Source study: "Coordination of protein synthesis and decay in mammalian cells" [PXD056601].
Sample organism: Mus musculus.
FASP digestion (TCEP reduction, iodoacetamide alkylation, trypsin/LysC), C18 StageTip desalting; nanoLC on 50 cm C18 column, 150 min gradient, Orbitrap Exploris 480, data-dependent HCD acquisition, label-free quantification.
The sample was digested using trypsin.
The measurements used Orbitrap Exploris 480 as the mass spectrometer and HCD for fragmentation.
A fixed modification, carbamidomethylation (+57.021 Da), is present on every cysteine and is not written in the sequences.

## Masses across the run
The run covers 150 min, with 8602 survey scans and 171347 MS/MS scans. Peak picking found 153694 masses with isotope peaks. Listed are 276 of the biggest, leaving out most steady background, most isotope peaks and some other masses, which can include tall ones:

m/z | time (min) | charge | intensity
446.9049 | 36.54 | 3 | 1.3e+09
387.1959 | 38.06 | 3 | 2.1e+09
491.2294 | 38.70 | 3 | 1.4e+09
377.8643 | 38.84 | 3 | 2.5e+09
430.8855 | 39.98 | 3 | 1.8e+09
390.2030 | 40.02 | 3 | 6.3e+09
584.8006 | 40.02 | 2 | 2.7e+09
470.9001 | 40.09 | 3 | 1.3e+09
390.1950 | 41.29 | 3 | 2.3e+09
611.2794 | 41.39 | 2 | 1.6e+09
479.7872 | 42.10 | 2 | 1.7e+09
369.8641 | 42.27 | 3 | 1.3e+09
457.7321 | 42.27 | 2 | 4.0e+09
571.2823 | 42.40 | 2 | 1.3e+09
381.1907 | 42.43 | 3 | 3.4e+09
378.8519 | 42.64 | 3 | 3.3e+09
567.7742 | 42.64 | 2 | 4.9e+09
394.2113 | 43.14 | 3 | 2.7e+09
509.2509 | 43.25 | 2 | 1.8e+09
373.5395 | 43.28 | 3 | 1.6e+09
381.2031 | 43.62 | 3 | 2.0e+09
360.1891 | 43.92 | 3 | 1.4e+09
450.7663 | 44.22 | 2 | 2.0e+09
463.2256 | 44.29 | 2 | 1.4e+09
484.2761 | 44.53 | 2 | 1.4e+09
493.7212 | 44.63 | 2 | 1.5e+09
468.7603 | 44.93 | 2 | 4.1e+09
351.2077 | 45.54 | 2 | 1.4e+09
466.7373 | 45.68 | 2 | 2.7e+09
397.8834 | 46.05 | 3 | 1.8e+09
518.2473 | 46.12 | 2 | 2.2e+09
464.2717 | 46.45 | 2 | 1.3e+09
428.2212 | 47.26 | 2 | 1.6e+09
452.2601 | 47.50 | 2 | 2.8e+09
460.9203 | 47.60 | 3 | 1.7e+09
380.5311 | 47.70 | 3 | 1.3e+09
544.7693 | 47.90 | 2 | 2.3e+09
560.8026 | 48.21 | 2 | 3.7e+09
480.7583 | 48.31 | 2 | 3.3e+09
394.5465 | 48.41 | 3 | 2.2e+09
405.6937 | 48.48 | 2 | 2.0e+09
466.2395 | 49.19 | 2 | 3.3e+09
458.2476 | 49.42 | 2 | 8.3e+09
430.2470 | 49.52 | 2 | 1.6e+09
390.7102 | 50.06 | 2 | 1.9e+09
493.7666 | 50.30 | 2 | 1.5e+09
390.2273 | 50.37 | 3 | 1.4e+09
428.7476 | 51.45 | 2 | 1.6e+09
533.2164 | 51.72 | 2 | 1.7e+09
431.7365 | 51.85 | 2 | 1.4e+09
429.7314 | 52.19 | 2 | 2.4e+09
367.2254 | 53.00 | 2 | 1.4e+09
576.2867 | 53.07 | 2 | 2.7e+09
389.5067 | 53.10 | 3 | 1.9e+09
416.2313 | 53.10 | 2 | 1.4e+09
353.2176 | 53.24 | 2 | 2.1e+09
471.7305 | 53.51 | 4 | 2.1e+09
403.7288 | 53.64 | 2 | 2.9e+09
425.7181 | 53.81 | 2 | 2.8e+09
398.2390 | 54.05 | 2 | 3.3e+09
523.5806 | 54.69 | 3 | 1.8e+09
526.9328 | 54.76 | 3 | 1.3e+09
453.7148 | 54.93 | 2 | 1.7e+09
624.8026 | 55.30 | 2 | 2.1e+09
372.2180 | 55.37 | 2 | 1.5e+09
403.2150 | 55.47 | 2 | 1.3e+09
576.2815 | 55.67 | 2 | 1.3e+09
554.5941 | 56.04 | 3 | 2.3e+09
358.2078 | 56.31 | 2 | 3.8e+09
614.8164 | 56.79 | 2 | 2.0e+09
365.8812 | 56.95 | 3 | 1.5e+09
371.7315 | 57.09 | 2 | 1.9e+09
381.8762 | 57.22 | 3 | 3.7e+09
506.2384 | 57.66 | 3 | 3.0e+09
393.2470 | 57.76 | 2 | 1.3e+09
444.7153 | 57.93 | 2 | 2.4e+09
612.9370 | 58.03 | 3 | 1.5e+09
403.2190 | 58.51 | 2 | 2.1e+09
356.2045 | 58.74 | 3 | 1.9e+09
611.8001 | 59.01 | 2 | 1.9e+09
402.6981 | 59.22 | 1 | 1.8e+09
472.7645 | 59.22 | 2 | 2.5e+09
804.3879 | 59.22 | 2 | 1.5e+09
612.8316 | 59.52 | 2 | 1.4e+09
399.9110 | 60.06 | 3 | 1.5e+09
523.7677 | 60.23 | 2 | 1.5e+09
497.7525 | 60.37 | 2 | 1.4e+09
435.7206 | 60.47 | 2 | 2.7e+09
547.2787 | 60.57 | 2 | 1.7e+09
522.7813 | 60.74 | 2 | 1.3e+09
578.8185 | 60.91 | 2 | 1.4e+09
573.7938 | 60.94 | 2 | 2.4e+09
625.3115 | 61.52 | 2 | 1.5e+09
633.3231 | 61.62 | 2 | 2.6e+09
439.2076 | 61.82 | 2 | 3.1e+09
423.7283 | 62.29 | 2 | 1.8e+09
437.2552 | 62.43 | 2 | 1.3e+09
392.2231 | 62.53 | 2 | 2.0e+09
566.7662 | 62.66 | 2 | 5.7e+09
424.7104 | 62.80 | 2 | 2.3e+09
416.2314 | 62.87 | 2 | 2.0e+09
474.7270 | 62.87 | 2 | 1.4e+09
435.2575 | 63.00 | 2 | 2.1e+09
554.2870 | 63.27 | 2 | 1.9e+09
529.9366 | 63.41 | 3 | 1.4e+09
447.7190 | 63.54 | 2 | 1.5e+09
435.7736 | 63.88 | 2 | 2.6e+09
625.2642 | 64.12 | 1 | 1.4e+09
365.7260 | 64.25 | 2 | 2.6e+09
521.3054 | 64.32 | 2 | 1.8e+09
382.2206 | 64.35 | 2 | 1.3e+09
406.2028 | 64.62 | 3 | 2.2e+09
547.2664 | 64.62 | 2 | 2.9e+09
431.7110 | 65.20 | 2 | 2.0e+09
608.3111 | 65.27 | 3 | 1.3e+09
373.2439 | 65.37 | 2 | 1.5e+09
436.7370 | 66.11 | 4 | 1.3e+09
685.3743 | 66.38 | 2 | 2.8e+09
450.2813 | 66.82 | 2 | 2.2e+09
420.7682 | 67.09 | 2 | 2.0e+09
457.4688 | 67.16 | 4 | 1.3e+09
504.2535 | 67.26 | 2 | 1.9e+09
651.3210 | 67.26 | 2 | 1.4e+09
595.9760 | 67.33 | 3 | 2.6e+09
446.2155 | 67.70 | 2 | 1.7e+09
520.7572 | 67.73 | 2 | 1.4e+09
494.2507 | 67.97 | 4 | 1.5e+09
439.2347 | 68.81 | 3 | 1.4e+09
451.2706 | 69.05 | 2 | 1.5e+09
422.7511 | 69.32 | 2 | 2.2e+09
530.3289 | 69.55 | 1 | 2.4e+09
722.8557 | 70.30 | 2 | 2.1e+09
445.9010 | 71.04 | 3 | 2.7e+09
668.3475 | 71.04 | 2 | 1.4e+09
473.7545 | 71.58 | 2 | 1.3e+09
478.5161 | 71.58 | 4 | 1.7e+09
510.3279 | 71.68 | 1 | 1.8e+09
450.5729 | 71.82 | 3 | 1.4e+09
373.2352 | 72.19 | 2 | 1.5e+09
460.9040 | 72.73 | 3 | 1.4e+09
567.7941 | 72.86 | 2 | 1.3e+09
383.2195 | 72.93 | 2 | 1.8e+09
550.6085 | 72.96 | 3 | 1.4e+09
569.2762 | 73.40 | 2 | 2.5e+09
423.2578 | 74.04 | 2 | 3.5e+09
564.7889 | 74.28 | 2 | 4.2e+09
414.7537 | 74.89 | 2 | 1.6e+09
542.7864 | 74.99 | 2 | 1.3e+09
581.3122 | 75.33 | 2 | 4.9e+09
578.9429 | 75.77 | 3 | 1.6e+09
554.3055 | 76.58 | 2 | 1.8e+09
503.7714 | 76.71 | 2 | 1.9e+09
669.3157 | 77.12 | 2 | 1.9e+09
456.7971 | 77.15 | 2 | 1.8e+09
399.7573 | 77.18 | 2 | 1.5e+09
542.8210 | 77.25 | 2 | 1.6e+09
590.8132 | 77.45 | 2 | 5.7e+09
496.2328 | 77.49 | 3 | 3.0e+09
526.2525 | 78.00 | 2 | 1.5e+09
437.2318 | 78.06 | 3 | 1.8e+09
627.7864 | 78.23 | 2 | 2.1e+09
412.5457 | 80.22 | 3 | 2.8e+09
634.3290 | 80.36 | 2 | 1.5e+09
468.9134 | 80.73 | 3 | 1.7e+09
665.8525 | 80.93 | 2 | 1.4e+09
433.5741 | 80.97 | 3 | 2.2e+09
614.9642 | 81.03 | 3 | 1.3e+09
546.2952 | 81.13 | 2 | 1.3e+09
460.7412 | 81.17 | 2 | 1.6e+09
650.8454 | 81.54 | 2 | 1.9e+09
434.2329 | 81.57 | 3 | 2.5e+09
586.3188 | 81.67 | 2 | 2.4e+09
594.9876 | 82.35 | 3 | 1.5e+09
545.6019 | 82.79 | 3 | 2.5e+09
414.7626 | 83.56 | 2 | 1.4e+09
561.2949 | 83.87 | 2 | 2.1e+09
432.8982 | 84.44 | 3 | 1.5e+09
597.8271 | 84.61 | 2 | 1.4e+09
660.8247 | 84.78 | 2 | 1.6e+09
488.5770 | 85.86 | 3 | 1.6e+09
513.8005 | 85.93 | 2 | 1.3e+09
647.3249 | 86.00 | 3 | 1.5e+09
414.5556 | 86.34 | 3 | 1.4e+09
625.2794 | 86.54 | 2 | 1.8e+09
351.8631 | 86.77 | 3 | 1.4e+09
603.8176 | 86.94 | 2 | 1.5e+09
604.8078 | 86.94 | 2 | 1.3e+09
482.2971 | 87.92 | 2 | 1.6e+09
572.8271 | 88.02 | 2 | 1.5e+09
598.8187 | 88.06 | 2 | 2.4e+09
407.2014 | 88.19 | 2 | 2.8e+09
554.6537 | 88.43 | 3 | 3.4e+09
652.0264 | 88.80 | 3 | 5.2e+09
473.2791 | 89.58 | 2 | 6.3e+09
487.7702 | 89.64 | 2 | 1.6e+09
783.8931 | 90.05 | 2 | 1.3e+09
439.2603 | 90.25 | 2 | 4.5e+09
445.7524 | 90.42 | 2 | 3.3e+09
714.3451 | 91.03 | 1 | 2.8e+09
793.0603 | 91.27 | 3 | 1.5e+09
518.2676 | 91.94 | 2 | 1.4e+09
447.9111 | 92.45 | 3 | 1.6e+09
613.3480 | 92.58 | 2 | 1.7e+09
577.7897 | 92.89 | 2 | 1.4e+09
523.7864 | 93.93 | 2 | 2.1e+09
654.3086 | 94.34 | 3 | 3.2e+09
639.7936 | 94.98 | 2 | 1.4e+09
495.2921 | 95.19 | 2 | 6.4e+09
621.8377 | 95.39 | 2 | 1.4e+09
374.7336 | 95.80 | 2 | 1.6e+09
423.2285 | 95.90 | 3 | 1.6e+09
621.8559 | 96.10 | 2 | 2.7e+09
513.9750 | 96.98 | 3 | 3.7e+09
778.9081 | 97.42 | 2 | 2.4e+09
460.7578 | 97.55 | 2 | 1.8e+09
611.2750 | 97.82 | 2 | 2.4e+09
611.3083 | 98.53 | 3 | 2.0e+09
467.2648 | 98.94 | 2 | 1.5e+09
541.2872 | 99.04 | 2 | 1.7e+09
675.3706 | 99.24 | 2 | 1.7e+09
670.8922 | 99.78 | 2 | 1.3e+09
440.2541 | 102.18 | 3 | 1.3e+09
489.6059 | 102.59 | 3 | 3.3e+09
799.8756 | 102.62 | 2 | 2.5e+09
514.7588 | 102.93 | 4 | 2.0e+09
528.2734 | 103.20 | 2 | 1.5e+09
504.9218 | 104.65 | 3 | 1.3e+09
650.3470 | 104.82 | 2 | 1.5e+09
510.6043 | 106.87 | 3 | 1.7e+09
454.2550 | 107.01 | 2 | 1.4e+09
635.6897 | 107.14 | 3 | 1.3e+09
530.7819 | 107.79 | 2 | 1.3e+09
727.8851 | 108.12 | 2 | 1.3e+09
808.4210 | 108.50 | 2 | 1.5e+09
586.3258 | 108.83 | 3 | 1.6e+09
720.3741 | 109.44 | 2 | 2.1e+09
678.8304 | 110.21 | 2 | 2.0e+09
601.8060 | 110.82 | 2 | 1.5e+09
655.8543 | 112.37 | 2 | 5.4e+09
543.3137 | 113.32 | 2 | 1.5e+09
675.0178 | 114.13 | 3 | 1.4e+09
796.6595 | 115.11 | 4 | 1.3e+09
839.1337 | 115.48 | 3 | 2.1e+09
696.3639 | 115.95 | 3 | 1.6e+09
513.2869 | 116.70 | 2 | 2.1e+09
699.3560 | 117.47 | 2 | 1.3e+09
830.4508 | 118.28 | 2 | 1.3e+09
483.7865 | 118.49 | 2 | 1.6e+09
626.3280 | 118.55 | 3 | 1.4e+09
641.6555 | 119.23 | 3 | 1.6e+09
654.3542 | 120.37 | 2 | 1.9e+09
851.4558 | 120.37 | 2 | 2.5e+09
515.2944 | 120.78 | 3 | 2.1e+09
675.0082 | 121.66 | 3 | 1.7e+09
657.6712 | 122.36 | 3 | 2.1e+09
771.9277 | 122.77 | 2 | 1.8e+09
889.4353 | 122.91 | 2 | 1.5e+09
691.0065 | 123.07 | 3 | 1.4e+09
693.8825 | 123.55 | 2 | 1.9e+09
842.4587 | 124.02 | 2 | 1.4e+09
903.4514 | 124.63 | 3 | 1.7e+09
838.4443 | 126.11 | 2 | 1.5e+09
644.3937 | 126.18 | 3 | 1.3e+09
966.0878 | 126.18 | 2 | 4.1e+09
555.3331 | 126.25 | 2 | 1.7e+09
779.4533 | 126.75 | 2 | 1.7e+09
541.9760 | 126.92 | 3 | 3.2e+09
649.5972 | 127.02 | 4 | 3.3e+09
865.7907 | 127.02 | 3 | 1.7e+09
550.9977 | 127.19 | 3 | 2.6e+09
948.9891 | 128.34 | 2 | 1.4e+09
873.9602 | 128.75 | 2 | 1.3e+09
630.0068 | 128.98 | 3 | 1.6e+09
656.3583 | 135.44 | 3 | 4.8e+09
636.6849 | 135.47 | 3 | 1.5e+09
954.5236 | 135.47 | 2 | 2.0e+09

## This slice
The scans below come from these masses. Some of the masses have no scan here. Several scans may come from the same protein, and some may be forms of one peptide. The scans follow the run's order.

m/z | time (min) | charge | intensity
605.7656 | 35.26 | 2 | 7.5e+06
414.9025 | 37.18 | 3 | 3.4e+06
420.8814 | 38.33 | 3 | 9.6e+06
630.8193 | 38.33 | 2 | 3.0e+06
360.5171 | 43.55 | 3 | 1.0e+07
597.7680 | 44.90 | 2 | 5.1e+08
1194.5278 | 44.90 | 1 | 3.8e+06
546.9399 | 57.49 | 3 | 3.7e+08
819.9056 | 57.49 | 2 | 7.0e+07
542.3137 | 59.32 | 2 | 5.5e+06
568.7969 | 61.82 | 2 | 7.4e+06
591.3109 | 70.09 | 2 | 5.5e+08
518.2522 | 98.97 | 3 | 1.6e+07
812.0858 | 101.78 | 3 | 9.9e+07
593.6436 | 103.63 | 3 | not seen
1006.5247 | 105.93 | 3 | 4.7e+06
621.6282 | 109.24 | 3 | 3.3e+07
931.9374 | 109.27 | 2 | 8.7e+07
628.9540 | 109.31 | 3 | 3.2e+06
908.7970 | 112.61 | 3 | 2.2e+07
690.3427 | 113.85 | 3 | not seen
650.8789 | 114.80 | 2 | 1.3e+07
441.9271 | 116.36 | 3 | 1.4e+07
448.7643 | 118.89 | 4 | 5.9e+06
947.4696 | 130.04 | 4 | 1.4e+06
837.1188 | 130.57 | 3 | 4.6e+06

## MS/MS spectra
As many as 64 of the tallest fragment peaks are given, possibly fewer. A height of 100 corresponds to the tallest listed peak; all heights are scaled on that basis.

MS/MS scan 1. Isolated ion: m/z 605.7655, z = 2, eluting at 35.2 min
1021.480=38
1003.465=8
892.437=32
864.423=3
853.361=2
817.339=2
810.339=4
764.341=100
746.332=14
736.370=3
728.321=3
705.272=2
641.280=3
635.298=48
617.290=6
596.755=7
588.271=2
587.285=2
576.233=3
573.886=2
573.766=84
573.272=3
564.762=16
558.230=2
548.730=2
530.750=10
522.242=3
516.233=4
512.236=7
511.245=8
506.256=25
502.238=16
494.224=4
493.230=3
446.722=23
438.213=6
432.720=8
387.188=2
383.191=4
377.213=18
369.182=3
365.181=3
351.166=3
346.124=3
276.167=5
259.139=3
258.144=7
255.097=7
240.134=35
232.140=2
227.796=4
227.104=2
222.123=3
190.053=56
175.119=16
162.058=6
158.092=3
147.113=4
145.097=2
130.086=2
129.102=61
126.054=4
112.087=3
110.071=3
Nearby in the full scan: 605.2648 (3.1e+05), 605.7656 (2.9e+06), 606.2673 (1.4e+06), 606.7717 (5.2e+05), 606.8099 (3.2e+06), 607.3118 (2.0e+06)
Peak labels:
y6: 764.341
precursor-64^2: 573.766
b1: 190.053
y5: 635.298
y8: 1021.480
int EK-18: 240.134
y7: 892.437
y4: 506.256
y7^2: 446.722
y3: 377.213
y1: 175.119
y8-18^2: 502.238
y6-18: 746.332
y8^2: 511.245
y8-18: 1003.465
b2-64: 255.097
b4-64: 512.236
precursor-18^2: 596.755
int EK: 258.144
y5-18: 617.290
y7-17^2: 438.213
a1: 162.058
y2: 276.167
int EKEE: 516.233
b3-64: 383.191
y1-17: 158.092
b4: 576.233
y2-17: 259.139
Imm-R-17: 112.087
b5-64: 641.280
int EKE: 387.188
b5: 705.272
Assignment: [Acetyl]-M[Oxidation]EKEEETTR
Probability correct: 99%
Protein: AHNAK nucleoprotein (Ahnak, E9Q616)

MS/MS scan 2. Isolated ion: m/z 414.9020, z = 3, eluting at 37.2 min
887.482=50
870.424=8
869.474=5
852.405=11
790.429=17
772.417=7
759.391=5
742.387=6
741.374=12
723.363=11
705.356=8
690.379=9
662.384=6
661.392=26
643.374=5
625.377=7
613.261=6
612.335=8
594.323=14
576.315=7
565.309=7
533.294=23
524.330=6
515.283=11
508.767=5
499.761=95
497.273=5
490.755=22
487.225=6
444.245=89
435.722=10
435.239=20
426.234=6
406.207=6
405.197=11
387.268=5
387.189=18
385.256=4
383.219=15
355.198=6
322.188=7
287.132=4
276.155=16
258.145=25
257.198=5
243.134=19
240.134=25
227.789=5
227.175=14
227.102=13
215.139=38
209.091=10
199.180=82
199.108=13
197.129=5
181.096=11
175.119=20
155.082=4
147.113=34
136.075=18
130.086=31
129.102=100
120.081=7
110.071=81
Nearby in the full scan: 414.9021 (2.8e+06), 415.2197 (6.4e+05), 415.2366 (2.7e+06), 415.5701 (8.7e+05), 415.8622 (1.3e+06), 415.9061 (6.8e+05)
Peak labels:
y1-18: 129.102
y8-18^2: 499.761
y7^2: 444.245
a2: 199.180
y7: 887.482
int IE-28: 215.139
y1: 147.113
y1-17: 130.086
y5: 661.392
y2-18: 258.145
y4: 533.294
y7-18^2: 435.239
int IE: 243.134
y3-18: 387.189
y6: 790.429
y2: 276.155
b2: 227.175
int EP: 227.102
int EP-28: 199.108
int PEKKEE: 741.374
y3: 405.197
y4-18: 515.283
int EP-18: 209.091
int PEKKE: 612.335
y9^2: 565.309
y6-18: 772.417
int PEK: 355.198
y8^2: 508.767
y5-18: 643.374
y7-18: 869.474
int KK: 257.198
Assignment: LIEPEKKEEK
Probability correct: 99%
Protein: HEAT repeat-containing protein 1 (Heatr1, G3X9B1)

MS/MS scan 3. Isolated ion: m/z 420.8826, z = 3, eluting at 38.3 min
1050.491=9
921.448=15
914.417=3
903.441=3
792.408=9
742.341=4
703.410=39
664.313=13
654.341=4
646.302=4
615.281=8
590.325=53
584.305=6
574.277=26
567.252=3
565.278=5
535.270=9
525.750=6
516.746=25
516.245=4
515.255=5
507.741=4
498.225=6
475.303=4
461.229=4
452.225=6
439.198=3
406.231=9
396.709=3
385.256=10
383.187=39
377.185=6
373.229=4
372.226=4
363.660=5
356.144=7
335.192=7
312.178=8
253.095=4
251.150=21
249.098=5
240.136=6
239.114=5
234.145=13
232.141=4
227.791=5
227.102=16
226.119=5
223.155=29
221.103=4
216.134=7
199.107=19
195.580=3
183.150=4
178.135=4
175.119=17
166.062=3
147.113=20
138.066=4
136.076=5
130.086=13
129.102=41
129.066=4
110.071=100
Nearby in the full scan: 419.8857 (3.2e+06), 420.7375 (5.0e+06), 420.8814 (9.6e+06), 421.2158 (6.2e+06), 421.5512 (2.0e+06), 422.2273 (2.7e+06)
Peak labels:
y1-18: 129.102
y10^3: 383.187
y10^2: 574.277
y9-18^2: 516.746
y1: 147.113
y8: 921.448
y2: 234.145
y1-17: 130.086
y6: 664.313
y9: 1050.491
y4: 406.231
y7: 792.408
y5: 535.270
y3: 335.192
y2-18: 216.134
int PEE: 356.144
y8-18^2: 452.225
y9^2: 525.750
y10-18^2: 565.278
y6-18: 646.302
a2: 183.150
y8^2: 461.229
y7^2: 396.709
y8-18: 903.441
Assignment: LPEEKEEATSK
Probability correct: 99%
Protein: HEAT repeat-containing protein 1 (Heatr1, G3X9B1)

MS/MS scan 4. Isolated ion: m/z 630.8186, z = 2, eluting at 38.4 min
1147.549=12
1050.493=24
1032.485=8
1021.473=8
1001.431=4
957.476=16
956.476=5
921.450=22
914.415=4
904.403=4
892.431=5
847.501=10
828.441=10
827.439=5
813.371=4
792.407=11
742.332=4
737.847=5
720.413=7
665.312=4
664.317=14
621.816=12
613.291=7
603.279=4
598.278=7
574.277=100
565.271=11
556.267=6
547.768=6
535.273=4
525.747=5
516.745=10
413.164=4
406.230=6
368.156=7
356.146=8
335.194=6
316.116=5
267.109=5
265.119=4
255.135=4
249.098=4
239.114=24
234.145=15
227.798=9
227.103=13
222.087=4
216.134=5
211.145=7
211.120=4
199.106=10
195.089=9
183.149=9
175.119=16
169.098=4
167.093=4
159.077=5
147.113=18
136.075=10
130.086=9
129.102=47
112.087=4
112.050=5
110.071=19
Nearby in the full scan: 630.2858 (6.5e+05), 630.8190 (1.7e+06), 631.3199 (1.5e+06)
The same neutral mass as scan 3, in a different charge state and at about the same time. Shared peaks include that scan's y4, y5, y6, y7, y8, y9, y9^2 and y10^2.
Peak labels:
y10^2: 574.277
y1-18: 129.102
y9: 1050.493
y8: 921.450
y1: 147.113
y2: 234.145
y6: 664.317
int PE: 227.103
precursor-18^2: 621.816
y10: 1147.549
y7: 792.407
y10-18^2: 565.271
int PE-28: 199.106
y9-18^2: 516.745
a2: 183.149
y1-17: 130.086
y9-18: 1032.485
int PEE: 356.146
b2: 211.145
y4: 406.230
y3: 335.194
y2-18: 216.134
y9^2: 525.747
y5: 535.273
Assignment: LPEEKEEATSK
Probability correct: 99%
Protein: HEAT repeat-containing protein 1 (Heatr1, G3X9B1)

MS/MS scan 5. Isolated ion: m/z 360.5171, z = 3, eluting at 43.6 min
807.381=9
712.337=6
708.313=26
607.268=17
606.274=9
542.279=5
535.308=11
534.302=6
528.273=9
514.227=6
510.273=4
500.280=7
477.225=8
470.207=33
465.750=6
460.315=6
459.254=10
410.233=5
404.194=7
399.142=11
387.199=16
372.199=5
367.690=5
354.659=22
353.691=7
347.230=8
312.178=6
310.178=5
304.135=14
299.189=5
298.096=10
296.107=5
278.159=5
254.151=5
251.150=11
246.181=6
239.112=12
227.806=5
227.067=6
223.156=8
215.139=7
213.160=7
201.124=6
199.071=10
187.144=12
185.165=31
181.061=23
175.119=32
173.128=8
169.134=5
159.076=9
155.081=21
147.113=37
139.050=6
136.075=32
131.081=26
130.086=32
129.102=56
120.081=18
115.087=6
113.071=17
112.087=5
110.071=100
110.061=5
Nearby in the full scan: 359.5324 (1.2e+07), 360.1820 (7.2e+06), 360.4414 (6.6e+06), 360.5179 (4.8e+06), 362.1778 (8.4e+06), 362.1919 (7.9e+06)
Peak labels:
Imm-H: 110.071
y1-18: 129.102
y1: 147.113
y3: 470.207
y1-17: 130.086
Imm-Y: 136.075
int LV-28: 185.165
y5: 708.313
a2: 131.081
y5^2: 354.659
y4: 607.268
y4^2: 304.135
int TL-28: 187.144
int TH: 239.112
int THC: 399.142
int HC: 298.096
b2: 159.076
y6: 807.381
int VT-28: 173.128
int TL: 215.139
int LV: 213.160
y6^2: 404.194
int VT: 201.124
y2: 310.178
b3-18: 254.151
Assignment: GTLVTHCYK isolated at M+1
Probability correct: 99%
Protein: HEAT repeat-containing protein 1 (Heatr1, G3X9B1)

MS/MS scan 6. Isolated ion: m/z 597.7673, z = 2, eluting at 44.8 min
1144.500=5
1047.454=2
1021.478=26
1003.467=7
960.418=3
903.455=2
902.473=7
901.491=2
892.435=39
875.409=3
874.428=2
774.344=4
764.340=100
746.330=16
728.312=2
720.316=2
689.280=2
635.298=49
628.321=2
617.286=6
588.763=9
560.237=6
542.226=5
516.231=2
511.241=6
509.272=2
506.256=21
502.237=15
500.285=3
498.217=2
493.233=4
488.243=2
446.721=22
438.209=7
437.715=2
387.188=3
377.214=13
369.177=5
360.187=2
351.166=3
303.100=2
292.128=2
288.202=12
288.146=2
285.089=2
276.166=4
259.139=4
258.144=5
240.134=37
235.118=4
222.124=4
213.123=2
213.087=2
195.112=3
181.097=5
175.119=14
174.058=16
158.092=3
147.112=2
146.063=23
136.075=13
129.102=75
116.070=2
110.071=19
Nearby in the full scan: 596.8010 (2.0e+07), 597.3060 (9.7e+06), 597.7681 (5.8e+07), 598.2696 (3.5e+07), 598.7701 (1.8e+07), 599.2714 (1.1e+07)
Against scan 1, the neutral mass is about 16.00 Da lighter. Recurring here: scan 1's y3, y4, y5, y6, y7, y7^2, y8 and y8^2. Shifted by that mass: scan 1's b1 to 174.058, b4 to 560.237, b5 to 689.280.
Peak labels:
y6: 764.340
y5: 635.298
y7: 892.435
int EK-18: 240.134
y8: 1021.478
a1: 146.063
y7^2: 446.721
y4: 506.256
b1: 174.058
y6-18: 746.330
y8-18^2: 502.237
y1: 175.119
y3: 377.214
precursor-18^2: 588.763
y7-17^2: 438.209
y8-18: 1003.467
b4: 560.237
y8^2: 511.241
y5-18: 617.286
int EK: 258.144
b4-18: 542.226
int EKE-18: 369.177
y2: 276.166
y2-17: 259.139
y1-17: 158.092
int EKE: 387.188
y7-17: 875.409
y4-18: 488.243
y3-17: 360.187
b5: 689.280
b2-18: 285.089
b2: 303.100
y7-18: 874.428
int EKEE: 516.231
y7-18^2: 437.715
Assignment: [Acetyl]-MEKEEETTR
Probability correct: 99%
Protein: AHNAK nucleoprotein (Ahnak, E9Q616)

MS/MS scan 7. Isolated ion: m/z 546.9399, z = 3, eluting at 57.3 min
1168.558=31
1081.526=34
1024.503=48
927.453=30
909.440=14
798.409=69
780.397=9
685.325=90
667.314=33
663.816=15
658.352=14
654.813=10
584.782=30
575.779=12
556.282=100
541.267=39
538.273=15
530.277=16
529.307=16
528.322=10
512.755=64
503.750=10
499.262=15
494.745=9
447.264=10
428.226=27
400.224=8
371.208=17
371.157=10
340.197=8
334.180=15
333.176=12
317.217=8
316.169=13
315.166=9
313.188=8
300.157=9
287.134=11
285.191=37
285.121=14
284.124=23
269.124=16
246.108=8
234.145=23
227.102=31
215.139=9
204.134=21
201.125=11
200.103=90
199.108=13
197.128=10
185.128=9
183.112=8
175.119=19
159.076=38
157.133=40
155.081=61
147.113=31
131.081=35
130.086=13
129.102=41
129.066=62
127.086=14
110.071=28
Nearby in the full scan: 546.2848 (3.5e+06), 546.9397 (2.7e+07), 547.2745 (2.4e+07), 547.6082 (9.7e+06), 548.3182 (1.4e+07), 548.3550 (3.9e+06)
Peak labels:
y6: 556.282
b3: 200.103
y7: 685.325
y8: 798.409
y10^2: 512.755
b2: 129.066
int GP: 155.081
y10: 1024.503
y1-18: 129.102
int AI-28: 157.133
y11^2: 541.267
int SA: 159.076
a4: 285.191
int SA-28: 131.081
y11: 1081.526
y7-18: 667.314
y12: 1168.558
int PE: 227.102
y1: 147.113
y9: 927.453
y12^2: 584.782
Imm-H: 110.071
y4: 428.226
int GPE: 284.124
y2: 234.145
y14^2: 663.816
y6-18: 538.273
y5: 499.262
int GP-28: 127.086
y9-18: 909.440
int PE-28: 199.108
y1-17: 130.086
y12-18^2: 575.779
int IS: 201.125
y10-18^2: 503.750
y14-18^2: 654.813
int SGPE: 371.157
int AI: 185.128
int LEG: 300.157
y8-18: 780.397
b4: 313.188
int IS-18: 183.112
int SAS: 246.108
Assignment: AGAISASGPELEGAGHSK
Probability correct: 99%
Protein: AHNAK nucleoprotein (Ahnak, E9Q616)

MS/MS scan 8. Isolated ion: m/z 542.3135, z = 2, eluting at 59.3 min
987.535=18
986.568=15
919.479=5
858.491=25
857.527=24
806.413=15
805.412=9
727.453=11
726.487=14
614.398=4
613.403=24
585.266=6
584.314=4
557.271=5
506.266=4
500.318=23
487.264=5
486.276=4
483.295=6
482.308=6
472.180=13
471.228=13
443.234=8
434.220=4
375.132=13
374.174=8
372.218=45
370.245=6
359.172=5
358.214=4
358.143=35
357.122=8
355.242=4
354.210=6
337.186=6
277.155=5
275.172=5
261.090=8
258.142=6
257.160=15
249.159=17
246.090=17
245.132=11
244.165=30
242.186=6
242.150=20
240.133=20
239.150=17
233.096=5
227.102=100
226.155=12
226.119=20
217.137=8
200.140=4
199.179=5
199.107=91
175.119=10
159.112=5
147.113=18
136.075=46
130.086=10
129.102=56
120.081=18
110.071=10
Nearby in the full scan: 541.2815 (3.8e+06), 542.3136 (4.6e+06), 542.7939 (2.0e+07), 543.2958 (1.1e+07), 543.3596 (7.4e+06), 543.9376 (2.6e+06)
Peak labels:
b2: 227.102
a2: 199.107
y1-18: 129.102
b3: 358.143
y2: 244.165
y5: 613.403
y7: 857.527
y4: 500.318
y4-17^2: 242.150
y1: 147.113
int QK: 257.160
y8: 986.568
y6: 726.487
b4: 471.228
y2-18: 226.155
int MI: 245.132
y1-17: 130.086
int EM: 261.090
int EMI: 374.174
a4: 443.234
int MI-28: 217.137
y4-18: 482.308
int IQK: 370.245
y4-17: 483.295
int EM-28: 233.096
int MII: 358.214
int MIIQ: 486.276
b5: 584.314
Assignment: PEMIIQKPK
Probability correct: 99%
Protein: AHNAK nucleoprotein (Ahnak, E9Q616)

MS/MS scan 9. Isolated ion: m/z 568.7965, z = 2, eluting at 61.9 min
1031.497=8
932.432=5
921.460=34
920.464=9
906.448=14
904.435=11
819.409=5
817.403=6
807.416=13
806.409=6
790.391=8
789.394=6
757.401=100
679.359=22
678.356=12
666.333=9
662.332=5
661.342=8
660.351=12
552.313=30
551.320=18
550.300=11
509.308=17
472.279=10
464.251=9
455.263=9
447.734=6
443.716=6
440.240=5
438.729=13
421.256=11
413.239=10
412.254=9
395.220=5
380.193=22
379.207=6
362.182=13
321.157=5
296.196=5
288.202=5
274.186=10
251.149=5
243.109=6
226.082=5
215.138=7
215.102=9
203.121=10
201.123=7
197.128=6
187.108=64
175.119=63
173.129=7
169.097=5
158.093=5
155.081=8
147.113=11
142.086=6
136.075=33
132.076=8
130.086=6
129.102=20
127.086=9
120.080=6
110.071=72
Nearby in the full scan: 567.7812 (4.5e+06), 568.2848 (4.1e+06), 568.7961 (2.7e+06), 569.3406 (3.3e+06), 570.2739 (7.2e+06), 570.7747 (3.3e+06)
Peak labels:
y7: 757.401
Imm-H: 110.071
y1: 175.119
b3: 380.193
b3-18: 362.182
y8-18^2: 438.729
y6: 660.351
y2: 274.186
y4-17: 455.263
a2: 215.138
y7^2: 379.207
y8^2: 447.734
y1-17: 158.093
Assignment: ELHPGMPTVR
Probability correct: 99%
Protein: HEAT repeat-containing protein 1 (Heatr1, G3X9B1)
Likely co-fragmented peptide: DVNQQEFVR, charge 2, m/z 567.78; its peaks: b2 215.102, y3 421.256, y4 550.300, y5 678.356, y6 806.409, y7 920.464

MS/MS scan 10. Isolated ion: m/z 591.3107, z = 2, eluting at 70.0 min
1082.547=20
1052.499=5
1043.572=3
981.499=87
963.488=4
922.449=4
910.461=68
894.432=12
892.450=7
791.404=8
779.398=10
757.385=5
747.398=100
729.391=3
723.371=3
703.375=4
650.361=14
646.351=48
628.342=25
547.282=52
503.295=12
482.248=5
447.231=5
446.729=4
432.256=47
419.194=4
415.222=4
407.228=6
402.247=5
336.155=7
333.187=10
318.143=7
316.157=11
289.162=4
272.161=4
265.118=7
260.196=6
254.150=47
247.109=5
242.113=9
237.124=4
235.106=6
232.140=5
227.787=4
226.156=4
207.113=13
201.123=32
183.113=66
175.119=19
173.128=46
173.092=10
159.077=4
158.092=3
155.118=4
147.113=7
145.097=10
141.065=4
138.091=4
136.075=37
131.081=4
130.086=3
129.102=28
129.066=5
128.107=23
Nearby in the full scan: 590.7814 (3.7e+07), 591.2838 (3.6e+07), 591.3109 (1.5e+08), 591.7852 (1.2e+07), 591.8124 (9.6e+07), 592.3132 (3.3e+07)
Peak labels:
y7: 747.398
y9: 981.499
y8: 910.461
b2-18: 183.113
y5: 547.282
y6: 646.351
y4: 432.256
b3-18: 254.150
a2: 173.128
Imm-Y: 136.075
b2: 201.123
y6-18: 628.342
y10: 1082.547
y1: 175.119
int AY-28: 207.113
y3-17: 316.157
int TA: 173.092
int TA-28: 145.097
y3: 333.187
int TAY: 336.155
y8-18: 892.450
int TAY-18: 318.143
int YT: 265.118
int AY: 235.106
y2: 232.140
int YT-18: 247.109
y9-18^2: 482.248
y8-18^2 M+1: 447.231
y8-18^2: 446.729
b3: 272.161
y9-18: 963.488
int TG-18: 141.065
int TG-28: 131.081
int TG: 159.077
int YT-28: 237.124
y1-17: 158.092
y7-18: 729.391
Assignment: VTAYTVDVTGR
Probability correct: 99%
Protein: AHNAK nucleoprotein (Ahnak, E9Q616)

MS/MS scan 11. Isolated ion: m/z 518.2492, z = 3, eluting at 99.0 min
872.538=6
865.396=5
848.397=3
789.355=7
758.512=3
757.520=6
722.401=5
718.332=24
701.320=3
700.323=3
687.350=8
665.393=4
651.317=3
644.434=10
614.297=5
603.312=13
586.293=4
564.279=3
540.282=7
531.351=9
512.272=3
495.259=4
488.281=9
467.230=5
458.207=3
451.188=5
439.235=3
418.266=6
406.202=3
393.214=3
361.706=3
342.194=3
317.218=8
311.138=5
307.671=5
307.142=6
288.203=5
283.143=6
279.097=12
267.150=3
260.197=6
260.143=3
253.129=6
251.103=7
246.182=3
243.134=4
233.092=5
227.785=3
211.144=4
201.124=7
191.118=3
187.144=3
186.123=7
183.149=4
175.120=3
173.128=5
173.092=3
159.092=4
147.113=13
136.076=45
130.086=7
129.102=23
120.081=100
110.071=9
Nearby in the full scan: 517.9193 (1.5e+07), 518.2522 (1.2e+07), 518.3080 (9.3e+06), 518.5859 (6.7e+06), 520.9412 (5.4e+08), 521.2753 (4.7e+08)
Peak labels:
y1-18: 129.102
y1: 147.113
b2: 201.124
y1-17: 130.086
b7: 789.355
y2: 307.142
a2: 173.128
y4: 451.188
y5: 564.279
y6: 651.317
Assignment: ISMQDVDLSLGSCK
Probability correct: 90%
Protein: AHNAK nucleoprotein (Ahnak, E9Q616)
Likely co-fragmented peptide: YDILLTAVK, charge 2, m/z 518.31; its peaks: y2 246.182, b2 279.097, y3 317.218, y4 418.266, y5 531.351, y6 644.434, y7 757.520

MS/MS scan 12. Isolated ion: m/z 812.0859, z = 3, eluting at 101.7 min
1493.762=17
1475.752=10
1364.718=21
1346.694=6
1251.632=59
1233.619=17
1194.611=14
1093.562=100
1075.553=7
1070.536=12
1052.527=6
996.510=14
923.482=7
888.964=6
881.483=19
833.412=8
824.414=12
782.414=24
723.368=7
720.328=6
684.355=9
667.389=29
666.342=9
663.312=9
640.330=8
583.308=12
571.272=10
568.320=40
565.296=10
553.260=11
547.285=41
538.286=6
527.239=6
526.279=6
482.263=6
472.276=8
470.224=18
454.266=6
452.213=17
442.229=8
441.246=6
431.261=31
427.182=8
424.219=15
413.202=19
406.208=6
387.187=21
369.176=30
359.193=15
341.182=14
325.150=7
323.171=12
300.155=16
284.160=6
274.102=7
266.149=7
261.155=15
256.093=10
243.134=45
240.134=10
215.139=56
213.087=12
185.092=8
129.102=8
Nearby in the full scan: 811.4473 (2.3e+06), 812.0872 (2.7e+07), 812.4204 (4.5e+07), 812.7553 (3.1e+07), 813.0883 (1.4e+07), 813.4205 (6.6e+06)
Peak labels:
y11: 1093.562
y13: 1251.632
a2: 215.139
b2: 243.134
y11^2: 547.285
y6: 568.320
y5: 431.261
b4-18: 369.176
y7: 667.389
y8: 782.414
b4: 387.187
y14: 1364.718
y9: 881.483
int PSVE: 413.202
y15: 1493.762
y13-18: 1233.619
b3: 300.155
y3: 261.155
a4: 359.193
int GPSV: 341.182
y12: 1194.611
y10: 996.510
b11: 1070.536
int PD: 213.087
b6-18: 583.308
b9-18: 824.414
y15-18: 1475.752
int EGS-18: 256.093
int PDVDVH: 663.312
y1-18: 129.102
b7-18: 640.330
int PDVD: 427.182
int PS: 185.092
b10-18: 923.482
y11-18: 1075.553
int PSV-18: 266.149
int EGS: 274.102
y9^2: 441.246
y14-18: 1346.694
b11-18: 1052.527
b5-18: 482.263
y18^2: 888.964
int PSV: 284.160
Assignment: IEGSITGPSVEIGTPDVDVHGLGGK
Probability correct: 99%
Protein: AHNAK nucleoprotein (Ahnak, E9Q616)

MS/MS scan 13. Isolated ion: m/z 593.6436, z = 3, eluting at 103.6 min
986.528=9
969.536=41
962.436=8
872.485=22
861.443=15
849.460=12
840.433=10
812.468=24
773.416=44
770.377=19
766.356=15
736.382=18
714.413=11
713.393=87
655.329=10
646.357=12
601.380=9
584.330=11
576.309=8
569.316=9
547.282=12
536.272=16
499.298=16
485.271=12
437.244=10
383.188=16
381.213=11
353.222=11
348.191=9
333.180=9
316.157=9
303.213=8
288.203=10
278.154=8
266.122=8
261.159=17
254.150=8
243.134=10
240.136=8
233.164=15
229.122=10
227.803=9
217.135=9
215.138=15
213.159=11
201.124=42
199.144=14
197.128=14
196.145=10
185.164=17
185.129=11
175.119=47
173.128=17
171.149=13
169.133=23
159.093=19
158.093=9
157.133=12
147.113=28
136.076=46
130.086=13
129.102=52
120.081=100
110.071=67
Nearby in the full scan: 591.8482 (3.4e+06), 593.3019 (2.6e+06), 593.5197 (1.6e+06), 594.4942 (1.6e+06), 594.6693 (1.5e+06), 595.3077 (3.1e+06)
Peak labels:
Imm-F: 120.081
Imm-H: 110.071
y1-18: 129.102
y1: 147.113
y8: 736.382
y3: 261.159
y6: 536.272
b6-18^2: 383.188
b6-17: 766.356
y1-17: 130.086
y9: 849.460
b5: 655.329
y4: 348.191
Assignment: QELFHQFISLSTSGGK
Probability correct: 90%
Protein: HEAT repeat-containing protein 1 (Heatr1, G3X9B1)

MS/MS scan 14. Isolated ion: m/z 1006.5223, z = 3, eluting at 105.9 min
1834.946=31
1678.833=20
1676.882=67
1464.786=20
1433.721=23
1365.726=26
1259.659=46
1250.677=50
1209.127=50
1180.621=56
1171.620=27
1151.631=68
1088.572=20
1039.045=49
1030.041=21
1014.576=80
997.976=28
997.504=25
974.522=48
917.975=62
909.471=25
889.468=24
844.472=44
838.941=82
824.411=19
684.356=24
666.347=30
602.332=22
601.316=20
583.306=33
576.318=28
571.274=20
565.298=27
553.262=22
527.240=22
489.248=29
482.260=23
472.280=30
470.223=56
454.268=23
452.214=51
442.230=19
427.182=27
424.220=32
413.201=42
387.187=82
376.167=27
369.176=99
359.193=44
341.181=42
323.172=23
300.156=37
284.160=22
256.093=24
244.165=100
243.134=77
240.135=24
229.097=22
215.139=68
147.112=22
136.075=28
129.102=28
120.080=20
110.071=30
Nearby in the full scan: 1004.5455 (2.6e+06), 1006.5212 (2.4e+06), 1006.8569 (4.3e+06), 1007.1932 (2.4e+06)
Relative to scan 12, this peptide measures about 583.31 Da heavier. The peaks in common include scan 12's b2, b3 and b4. Shifted by that mass: that scan's y3 to 844.472 (y8 here), y5 to 1014.576 (y10 here), y6 to 1151.631 (y11 here), y8 to 1365.726 (y13 here), y9 to 1464.786 (y14 here).
Peak labels:
y2: 244.165
b4-18: 369.176
y16^2: 838.941
b4: 387.187
y10: 1014.576
b2: 243.134
a2: 215.139
y11: 1151.631
y16: 1676.882
y18^2: 917.975
y23^2: 1180.621
y24^2: 1209.127
y20^2: 1039.045
y19^2: 974.522
y25^2: 1259.659
a4: 359.193
y8: 844.472
int GPSV: 341.181
int PSVE: 413.201
b3: 300.156
b6-18: 583.306
y18: 1834.946
Imm-H: 110.071
y4: 489.248
y11^2: 576.318
y1-18: 129.102
y23-18^2: 1171.620
int PDVD: 427.182
y13: 1365.726
y18-17^2: 909.471
y17^2: 889.468
b5-18: 482.260
y1: 147.112
y5: 602.332
int PSV: 284.160
y20-18^2: 1030.041
y21^2: 1088.572
b6: 601.316
y14: 1464.786
b9-18: 824.411
Assignment: IEGSITGPSVEIGTPDVDVHGLGGKLNMPK
Probability correct: 99%
Protein: AHNAK nucleoprotein (Ahnak, E9Q616)

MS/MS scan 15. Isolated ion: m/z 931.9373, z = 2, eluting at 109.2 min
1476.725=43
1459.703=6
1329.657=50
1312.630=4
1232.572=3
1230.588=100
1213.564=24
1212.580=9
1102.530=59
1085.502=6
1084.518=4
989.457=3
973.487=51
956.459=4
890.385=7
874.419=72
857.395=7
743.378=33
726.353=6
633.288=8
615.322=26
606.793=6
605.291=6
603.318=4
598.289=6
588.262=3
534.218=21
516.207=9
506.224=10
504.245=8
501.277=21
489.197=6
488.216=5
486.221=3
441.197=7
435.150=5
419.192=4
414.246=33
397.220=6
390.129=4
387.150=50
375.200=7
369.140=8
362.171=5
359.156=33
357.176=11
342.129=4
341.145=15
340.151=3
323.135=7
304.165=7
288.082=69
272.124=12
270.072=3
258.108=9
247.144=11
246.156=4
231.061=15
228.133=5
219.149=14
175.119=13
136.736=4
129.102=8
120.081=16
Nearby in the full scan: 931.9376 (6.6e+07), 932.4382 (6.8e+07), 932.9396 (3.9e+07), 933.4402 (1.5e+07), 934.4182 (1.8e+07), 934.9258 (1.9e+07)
Peak labels:
y11: 1230.588
y8: 874.419
b3: 288.082
y10: 1102.530
y9: 973.487
b4: 387.150
y12: 1329.657
y13: 1476.725
y7: 743.378
a4: 359.156
y4: 414.246
y6: 615.322
y11-17: 1213.564
b5: 534.218
y5: 501.277
Imm-F: 120.081
b2: 231.061
int VF-28: 219.149
y1: 175.119
int DGV: 272.124
int VF: 247.144
int VQE: 357.176
a5: 506.224
y11-18: 1212.580
int QE: 258.108
b5-18: 516.207
int FVQE: 504.245
b6: 633.288
b4-18: 369.140
int FVQ: 375.200
b8: 890.385
y8-17: 857.395
int GVF: 304.165
y7-17: 726.353
y11-18^2: 606.793
y13-17: 1459.703
a6: 605.291
y4-17: 397.220
y10-17: 1085.502
y6-17: 598.289
int QEVM: 488.216
int VQ: 228.133
y2: 246.156
y9-17: 956.459
y10-18: 1084.518
y12-17: 1312.630
int DGVF: 419.192
b3-18: 270.072
b9: 989.457
Assignment: DDGVFVQEVMQNSPAAR
Probability correct: 99%
Protein: AHNAK nucleoprotein (Ahnak, E9Q616)

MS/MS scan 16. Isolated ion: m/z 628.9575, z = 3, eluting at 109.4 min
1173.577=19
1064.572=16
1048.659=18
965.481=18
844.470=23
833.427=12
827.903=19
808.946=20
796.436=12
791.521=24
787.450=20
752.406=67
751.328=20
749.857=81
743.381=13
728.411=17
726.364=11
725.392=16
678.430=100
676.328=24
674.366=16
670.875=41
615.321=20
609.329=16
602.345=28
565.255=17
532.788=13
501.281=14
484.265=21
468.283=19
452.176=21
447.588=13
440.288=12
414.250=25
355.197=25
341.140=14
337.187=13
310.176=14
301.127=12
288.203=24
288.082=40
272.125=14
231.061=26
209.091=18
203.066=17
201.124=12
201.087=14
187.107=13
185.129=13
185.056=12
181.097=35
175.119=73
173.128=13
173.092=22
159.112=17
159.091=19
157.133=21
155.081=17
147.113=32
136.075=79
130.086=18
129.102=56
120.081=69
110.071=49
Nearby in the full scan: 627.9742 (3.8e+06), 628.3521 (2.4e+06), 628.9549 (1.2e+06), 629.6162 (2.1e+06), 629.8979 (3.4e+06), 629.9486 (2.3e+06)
Compared with scan 15, this peptide measures about 21.99 Da heavier. The peaks in common include scan 15's b2, b3, y1, y4, y5, y6 and y7.
Peak labels:
y13^2: 749.857
y1: 175.119
Imm-F: 120.081
b3: 288.082
b2: 231.061
y4: 414.250
y12^2: 676.328
y6: 615.321
y15^2: 827.903
a2: 203.066
y5: 501.281
int DGV: 272.125
y7: 743.381
Assignment: DDGVFVQEVMQNSPAAR with a sodium ion in place of a proton (+21.982 Da) (unlocalised)
Probability correct: 90%
Protein: AHNAK nucleoprotein (Ahnak, E9Q616)

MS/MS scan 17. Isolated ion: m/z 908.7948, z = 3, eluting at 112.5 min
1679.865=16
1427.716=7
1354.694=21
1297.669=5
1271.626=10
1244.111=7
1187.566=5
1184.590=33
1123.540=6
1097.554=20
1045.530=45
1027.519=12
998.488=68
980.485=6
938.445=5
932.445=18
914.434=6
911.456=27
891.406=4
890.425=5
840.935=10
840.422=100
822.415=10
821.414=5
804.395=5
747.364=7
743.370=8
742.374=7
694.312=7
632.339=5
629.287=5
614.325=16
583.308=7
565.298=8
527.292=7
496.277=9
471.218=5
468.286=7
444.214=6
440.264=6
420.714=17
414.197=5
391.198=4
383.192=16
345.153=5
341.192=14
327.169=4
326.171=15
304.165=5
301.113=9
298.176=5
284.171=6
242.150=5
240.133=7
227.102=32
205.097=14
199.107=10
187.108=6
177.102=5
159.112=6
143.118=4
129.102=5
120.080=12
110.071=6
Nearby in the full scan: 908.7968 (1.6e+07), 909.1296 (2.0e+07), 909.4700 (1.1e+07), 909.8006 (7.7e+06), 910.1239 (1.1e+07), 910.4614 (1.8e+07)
Peak labels:
y8: 840.422
y10: 998.488
b11: 1045.530
y12: 1184.590
int PE: 227.102
y9: 911.456
y14: 1354.694
y11: 1097.554
b10: 932.445
y8^2: 420.714
y6: 614.325
y17: 1679.865
int PEVG: 383.192
int PEV: 326.171
y3: 341.192
b2: 205.097
b11-18: 1027.519
Imm-F: 120.080
b13: 1271.626
y8-18: 822.415
int PE-28: 199.107
int DGQ: 301.113
int PEVGL: 496.277
y7: 743.370
b15: 1427.716
int PEVGLS: 583.308
y5: 527.292
b8: 747.364
b10-18: 914.434
y10-18: 980.485
int VS-28: 159.112
y4: 440.264
y2: 284.171
int VS: 187.108
Imm-H: 110.071
int QI: 242.150
int LDGQ: 414.197
b7: 632.339
b3: 304.165
y13: 1297.669
b9: 804.395
a2: 177.102
y1-18: 129.102
b4: 391.198
Assignment: FGVSAGLDGQIPEVGLSVSAPESSVGHK
Probability correct: 99%
Protein: AHNAK nucleoprotein (Ahnak, E9Q616)

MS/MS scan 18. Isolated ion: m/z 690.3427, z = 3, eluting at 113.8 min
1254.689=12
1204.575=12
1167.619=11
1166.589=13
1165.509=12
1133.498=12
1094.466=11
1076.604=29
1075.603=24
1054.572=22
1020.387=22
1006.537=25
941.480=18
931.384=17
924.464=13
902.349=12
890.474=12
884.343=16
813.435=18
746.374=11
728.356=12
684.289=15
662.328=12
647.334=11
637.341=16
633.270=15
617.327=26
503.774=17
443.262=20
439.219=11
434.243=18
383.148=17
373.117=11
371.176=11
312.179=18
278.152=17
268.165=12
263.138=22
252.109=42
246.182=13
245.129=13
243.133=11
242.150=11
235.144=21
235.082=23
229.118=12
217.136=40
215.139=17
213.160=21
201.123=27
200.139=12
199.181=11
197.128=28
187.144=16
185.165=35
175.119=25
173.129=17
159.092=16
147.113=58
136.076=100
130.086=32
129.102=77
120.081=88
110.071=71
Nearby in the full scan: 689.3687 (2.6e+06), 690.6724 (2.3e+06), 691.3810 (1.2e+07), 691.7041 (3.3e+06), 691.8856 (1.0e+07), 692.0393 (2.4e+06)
Peak labels:
Imm-F: 120.081
y1-18: 129.102
Imm-H: 110.071
y1: 147.113
b2: 252.109
y1-17: 130.086
b2-17: 235.082
y9: 1054.572
y4: 434.243
y8: 941.480
y7: 813.435
y2: 278.152
b3: 383.148
b8-18: 884.343
b6: 684.289
y8-17: 924.464
y11: 1254.689
b8: 902.349
Assignment: NHMGPFMSILQEHIGVMK
Probability correct: 99%
Protein: HEAT repeat-containing protein 1 (Heatr1, G3X9B1)

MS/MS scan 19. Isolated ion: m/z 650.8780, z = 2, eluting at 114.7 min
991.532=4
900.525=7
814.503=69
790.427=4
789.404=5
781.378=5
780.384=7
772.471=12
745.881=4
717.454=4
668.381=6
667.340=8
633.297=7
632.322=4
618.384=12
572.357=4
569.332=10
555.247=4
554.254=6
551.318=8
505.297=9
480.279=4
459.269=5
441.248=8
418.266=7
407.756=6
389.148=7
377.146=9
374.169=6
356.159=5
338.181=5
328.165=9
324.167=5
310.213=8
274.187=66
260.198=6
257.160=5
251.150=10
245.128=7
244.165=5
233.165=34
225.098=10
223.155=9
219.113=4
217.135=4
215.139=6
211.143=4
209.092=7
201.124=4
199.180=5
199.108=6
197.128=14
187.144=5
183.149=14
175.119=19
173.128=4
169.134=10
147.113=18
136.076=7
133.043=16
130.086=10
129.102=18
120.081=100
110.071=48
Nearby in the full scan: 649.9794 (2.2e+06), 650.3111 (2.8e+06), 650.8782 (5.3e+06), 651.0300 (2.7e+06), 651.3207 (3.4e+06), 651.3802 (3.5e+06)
Peak labels:
Imm-F: 120.081
y8: 814.503
y1: 147.113
y1-18: 129.102
y6: 618.384
y1-17: 130.086
int PVLSTA: 569.332
y5: 505.297
int IPV: 310.213
b2-18: 209.092
y4: 418.266
b3: 374.169
a2: 199.108
y8^2: 407.756
b3-18: 356.159
y7: 717.454
Assignment: EPFIPVLSTAVK
Probability correct: 99%
Protein: HEAT repeat-containing protein 1 (Heatr1, G3X9B1)

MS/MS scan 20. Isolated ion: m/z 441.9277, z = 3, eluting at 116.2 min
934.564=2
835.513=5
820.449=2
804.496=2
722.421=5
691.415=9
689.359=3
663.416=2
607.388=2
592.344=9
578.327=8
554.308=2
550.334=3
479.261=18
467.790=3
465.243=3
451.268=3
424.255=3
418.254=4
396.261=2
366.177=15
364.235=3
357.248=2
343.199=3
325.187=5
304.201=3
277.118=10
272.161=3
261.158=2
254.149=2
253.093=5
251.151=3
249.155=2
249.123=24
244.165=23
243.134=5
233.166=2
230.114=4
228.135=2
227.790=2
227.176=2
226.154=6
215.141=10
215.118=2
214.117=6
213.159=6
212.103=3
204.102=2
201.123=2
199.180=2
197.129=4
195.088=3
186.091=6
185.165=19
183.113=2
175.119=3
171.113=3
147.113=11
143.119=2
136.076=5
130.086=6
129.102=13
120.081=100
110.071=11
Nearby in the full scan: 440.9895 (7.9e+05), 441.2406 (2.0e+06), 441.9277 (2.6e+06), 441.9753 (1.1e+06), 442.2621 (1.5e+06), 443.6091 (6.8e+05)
Peak labels:
Imm-F: 120.081
a2: 249.123
y2: 244.165
int LV-28: 185.165
int IDHL: 479.261
int IDH: 366.177
y1-18: 129.102
Imm-H: 110.071
y1: 147.113
b2: 277.118
y2-18: 226.154
int LV: 213.159
y1-17: 130.086
y6: 722.421
y7: 835.513
int DH: 253.093
int EL: 243.134
y7^2: 418.254
int HL: 251.151
int HLI: 364.235
int VIDH: 465.243
y5^2: 304.201
y8^2: 467.790
y3: 357.248
y5: 607.388
y8: 934.564
int LI: 227.176
int LI-28: 199.180
Assignment: FELVIDHLIPK
Probability correct: 99%
Protein: HEAT repeat-containing protein 1 (Heatr1, G3X9B1)

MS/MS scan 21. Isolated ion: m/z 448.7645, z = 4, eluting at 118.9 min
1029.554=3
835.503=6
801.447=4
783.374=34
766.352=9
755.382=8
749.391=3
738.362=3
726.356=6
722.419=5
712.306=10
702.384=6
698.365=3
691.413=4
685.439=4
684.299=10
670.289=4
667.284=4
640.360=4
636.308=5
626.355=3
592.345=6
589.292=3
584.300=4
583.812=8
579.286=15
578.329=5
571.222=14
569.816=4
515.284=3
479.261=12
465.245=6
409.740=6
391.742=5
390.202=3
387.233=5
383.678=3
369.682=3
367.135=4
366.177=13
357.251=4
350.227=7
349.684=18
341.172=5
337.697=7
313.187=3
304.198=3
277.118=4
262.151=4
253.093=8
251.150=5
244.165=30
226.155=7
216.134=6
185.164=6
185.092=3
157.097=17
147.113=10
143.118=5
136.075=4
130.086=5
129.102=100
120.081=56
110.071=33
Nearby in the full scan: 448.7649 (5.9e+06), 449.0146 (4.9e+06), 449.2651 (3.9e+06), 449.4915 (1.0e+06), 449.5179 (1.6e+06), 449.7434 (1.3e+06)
Relative to scan 20, this peptide measures about 468.27 Da heavier. The peaks in common include that scan's y1, y2, y3, y5^2, y6 and y7.
Peak labels:
a2: 129.102
Imm-F: 120.081
Imm-H: 110.071
y2: 244.165
b2: 157.097
int IDH: 366.177
int IDHL: 479.261
y1: 147.113
int DH: 253.093
a3: 226.155
int VIDH: 465.245
y7-17^2: 409.740
int PSKFEL: 702.384
y7: 835.503
int SK: 216.134
int HL: 251.150
y6: 722.419
y1-17: 130.086
int FE: 277.118
y3: 357.251
int PS: 185.092
y5^2: 304.198
int PSK: 313.187
int FEL: 390.202
Assignment: GVPSKFELVIDHLIPK
Probability correct: 90%
Protein: HEAT repeat-containing protein 1 (Heatr1, G3X9B1)

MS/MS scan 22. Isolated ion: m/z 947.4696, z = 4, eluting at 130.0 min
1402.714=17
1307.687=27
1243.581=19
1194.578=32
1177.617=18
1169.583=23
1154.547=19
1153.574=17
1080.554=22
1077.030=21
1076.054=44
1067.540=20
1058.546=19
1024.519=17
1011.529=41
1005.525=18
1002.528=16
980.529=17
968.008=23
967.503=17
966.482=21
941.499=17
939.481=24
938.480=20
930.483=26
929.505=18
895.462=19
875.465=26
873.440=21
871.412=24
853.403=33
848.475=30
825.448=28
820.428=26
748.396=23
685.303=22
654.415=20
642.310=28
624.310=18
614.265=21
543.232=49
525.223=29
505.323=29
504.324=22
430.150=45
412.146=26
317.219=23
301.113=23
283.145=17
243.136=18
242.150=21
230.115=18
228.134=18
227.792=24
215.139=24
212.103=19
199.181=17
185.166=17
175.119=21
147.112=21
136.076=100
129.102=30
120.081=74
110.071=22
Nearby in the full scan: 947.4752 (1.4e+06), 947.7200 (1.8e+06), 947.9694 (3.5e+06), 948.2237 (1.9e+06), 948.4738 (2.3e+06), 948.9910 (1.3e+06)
Peak labels:
Imm-Y: 136.076
Imm-F: 120.081
b5: 543.232
b4: 430.150
y20^2: 1076.054
y19^2: 1011.529
b9-18: 853.403
y1-18: 129.102
y8: 848.475
b5-18: 525.223
b6: 642.310
y15^2: 825.448
y12: 1307.687
b4-18: 412.146
y17-18^2: 930.483
b9: 871.412
int TI: 215.139
y17^2: 939.481
y3: 317.219
int GDQ: 301.113
y18^2: 968.008
Imm-H: 110.071
y10: 1080.554
int QI: 242.150
y1: 147.112
b10-18: 966.482
y20-17^2: 1067.540
int TQ-18: 212.103
int NL: 228.134
int LQ[Deamidated]: 243.136
int TQ: 230.115
b6-18: 624.310
y19-18^2: 1002.528
Assignment: EGDQIVGATIYFDNLQ[Deamidated]SGEVTQLLNTMGHHTVGLK
Probability correct: 60%
Competing matches: EGDQIVGATIYFDN[Deamidated]LQSGEVTQLLNTMGHHTVGLK - 15%; EGDQIVGATIYFDNLQSGEVTQLLNTMGHHTVGLK isolated at M+1 - 10%
Protein: AHNAK nucleoprotein (Ahnak, E9Q616)

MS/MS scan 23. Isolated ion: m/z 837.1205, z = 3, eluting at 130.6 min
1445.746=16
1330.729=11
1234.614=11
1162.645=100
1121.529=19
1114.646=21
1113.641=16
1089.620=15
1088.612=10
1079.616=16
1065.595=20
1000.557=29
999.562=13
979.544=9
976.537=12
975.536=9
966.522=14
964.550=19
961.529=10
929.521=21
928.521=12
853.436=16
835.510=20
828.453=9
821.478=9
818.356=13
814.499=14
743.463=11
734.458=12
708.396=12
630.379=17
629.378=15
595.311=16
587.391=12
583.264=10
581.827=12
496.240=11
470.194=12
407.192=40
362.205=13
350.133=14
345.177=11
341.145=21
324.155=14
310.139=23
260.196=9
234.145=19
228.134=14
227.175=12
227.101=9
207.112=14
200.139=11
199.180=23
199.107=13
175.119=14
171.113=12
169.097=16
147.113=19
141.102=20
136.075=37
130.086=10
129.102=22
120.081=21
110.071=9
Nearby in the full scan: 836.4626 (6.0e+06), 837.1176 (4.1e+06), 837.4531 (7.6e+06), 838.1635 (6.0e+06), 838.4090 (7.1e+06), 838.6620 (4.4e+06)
Peak labels:
y10: 1162.645
Imm-Y: 136.075
Imm-F: 120.081
y7: 835.510
y9: 1065.595
b10: 1121.529
y8: 964.550
y1: 175.119
a2: 207.112
b3: 350.133
int TFI: 362.205
y5: 587.391
y6: 734.458
y10^2: 581.827
b11: 1234.614
Assignment: AYDMLDKVNALLPTETFISVIR
Probability correct: 90%
Protein: HEAT repeat-containing protein 1 (Heatr1, G3X9B1)

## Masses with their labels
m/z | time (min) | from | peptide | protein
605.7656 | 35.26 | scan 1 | [Acetyl]-M[Oxidation]EKEEETTR | Ahnak
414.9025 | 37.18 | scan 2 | LIEPEKKEEK | Heatr1
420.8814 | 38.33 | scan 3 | LPEEKEEATSK | Heatr1
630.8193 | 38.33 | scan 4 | LPEEKEEATSK | Heatr1
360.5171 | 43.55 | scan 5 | GTLVTHCYK isolated at M+1 | Heatr1
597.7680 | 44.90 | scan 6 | [Acetyl]-MEKEEETTR | Ahnak
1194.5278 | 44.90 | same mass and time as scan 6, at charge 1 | [Acetyl]-MEKEEETTR | Ahnak
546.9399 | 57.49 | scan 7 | AGAISASGPELEGAGHSK | Ahnak
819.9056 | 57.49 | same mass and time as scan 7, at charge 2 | AGAISASGPELEGAGHSK | Ahnak
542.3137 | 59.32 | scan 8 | PEMIIQKPK | Ahnak
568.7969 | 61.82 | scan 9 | ELHPGMPTVR | Heatr1
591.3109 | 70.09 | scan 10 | VTAYTVDVTGR | Ahnak
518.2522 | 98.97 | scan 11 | ISMQDVDLSLGSCK | Ahnak
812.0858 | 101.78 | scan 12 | IEGSITGPSVEIGTPDVDVHGLGGK | Ahnak
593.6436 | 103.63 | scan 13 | QELFHQFISLSTSGGK | Heatr1
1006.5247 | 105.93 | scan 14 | IEGSITGPSVEIGTPDVDVHGLGGKLNMPK | Ahnak
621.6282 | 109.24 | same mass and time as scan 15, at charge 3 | DDGVFVQEVMQNSPAAR | Ahnak
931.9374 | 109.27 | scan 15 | DDGVFVQEVMQNSPAAR | Ahnak
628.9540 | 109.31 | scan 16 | DDGVFVQEVMQNSPAAR and a sodium ion in place of a proton (+21.982 Da), position not fixed by the fragments | Ahnak
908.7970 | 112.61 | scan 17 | FGVSAGLDGQIPEVGLSVSAPESSVGHK | Ahnak
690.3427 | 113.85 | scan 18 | NHMGPFMSILQEHIGVMK | Heatr1
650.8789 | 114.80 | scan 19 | EPFIPVLSTAVK | Heatr1
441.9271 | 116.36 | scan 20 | FELVIDHLIPK | Heatr1
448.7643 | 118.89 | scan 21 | GVPSKFELVIDHLIPK | Heatr1
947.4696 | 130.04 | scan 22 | EGDQIVGATIYFDNLQ[Deamidated]SGEVTQLLNTMGHHTVGLK (modification uncertain) | Ahnak
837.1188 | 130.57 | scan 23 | AYDMLDKVNALLPTETFISVIR | Heatr1

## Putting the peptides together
- Scans 1, 6, 7, 8, 10, 11, 12, 14, 15, 16, 17 and 22: 10 peptides of AHNAK nucleoprotein (Ahnak, E9Q616). These scans cover residues 1-9, 30-46, 52-86, 158-168, 228-245, 316-343, 410-439 and 497-519 of its 5656 residues.
- Scans 2, 3, 4, 5, 9, 13, 18, 19, 20, 21 and 23: 10 peptides of HEAT repeat-containing protein 1 (Heatr1, G3X9B1). These scans cover residues 176-184, 457-472, 947-962, 1094-1103, 1473-1483, 1583-1604, 1686-1707 and 1838-1855 of its 2143 residues.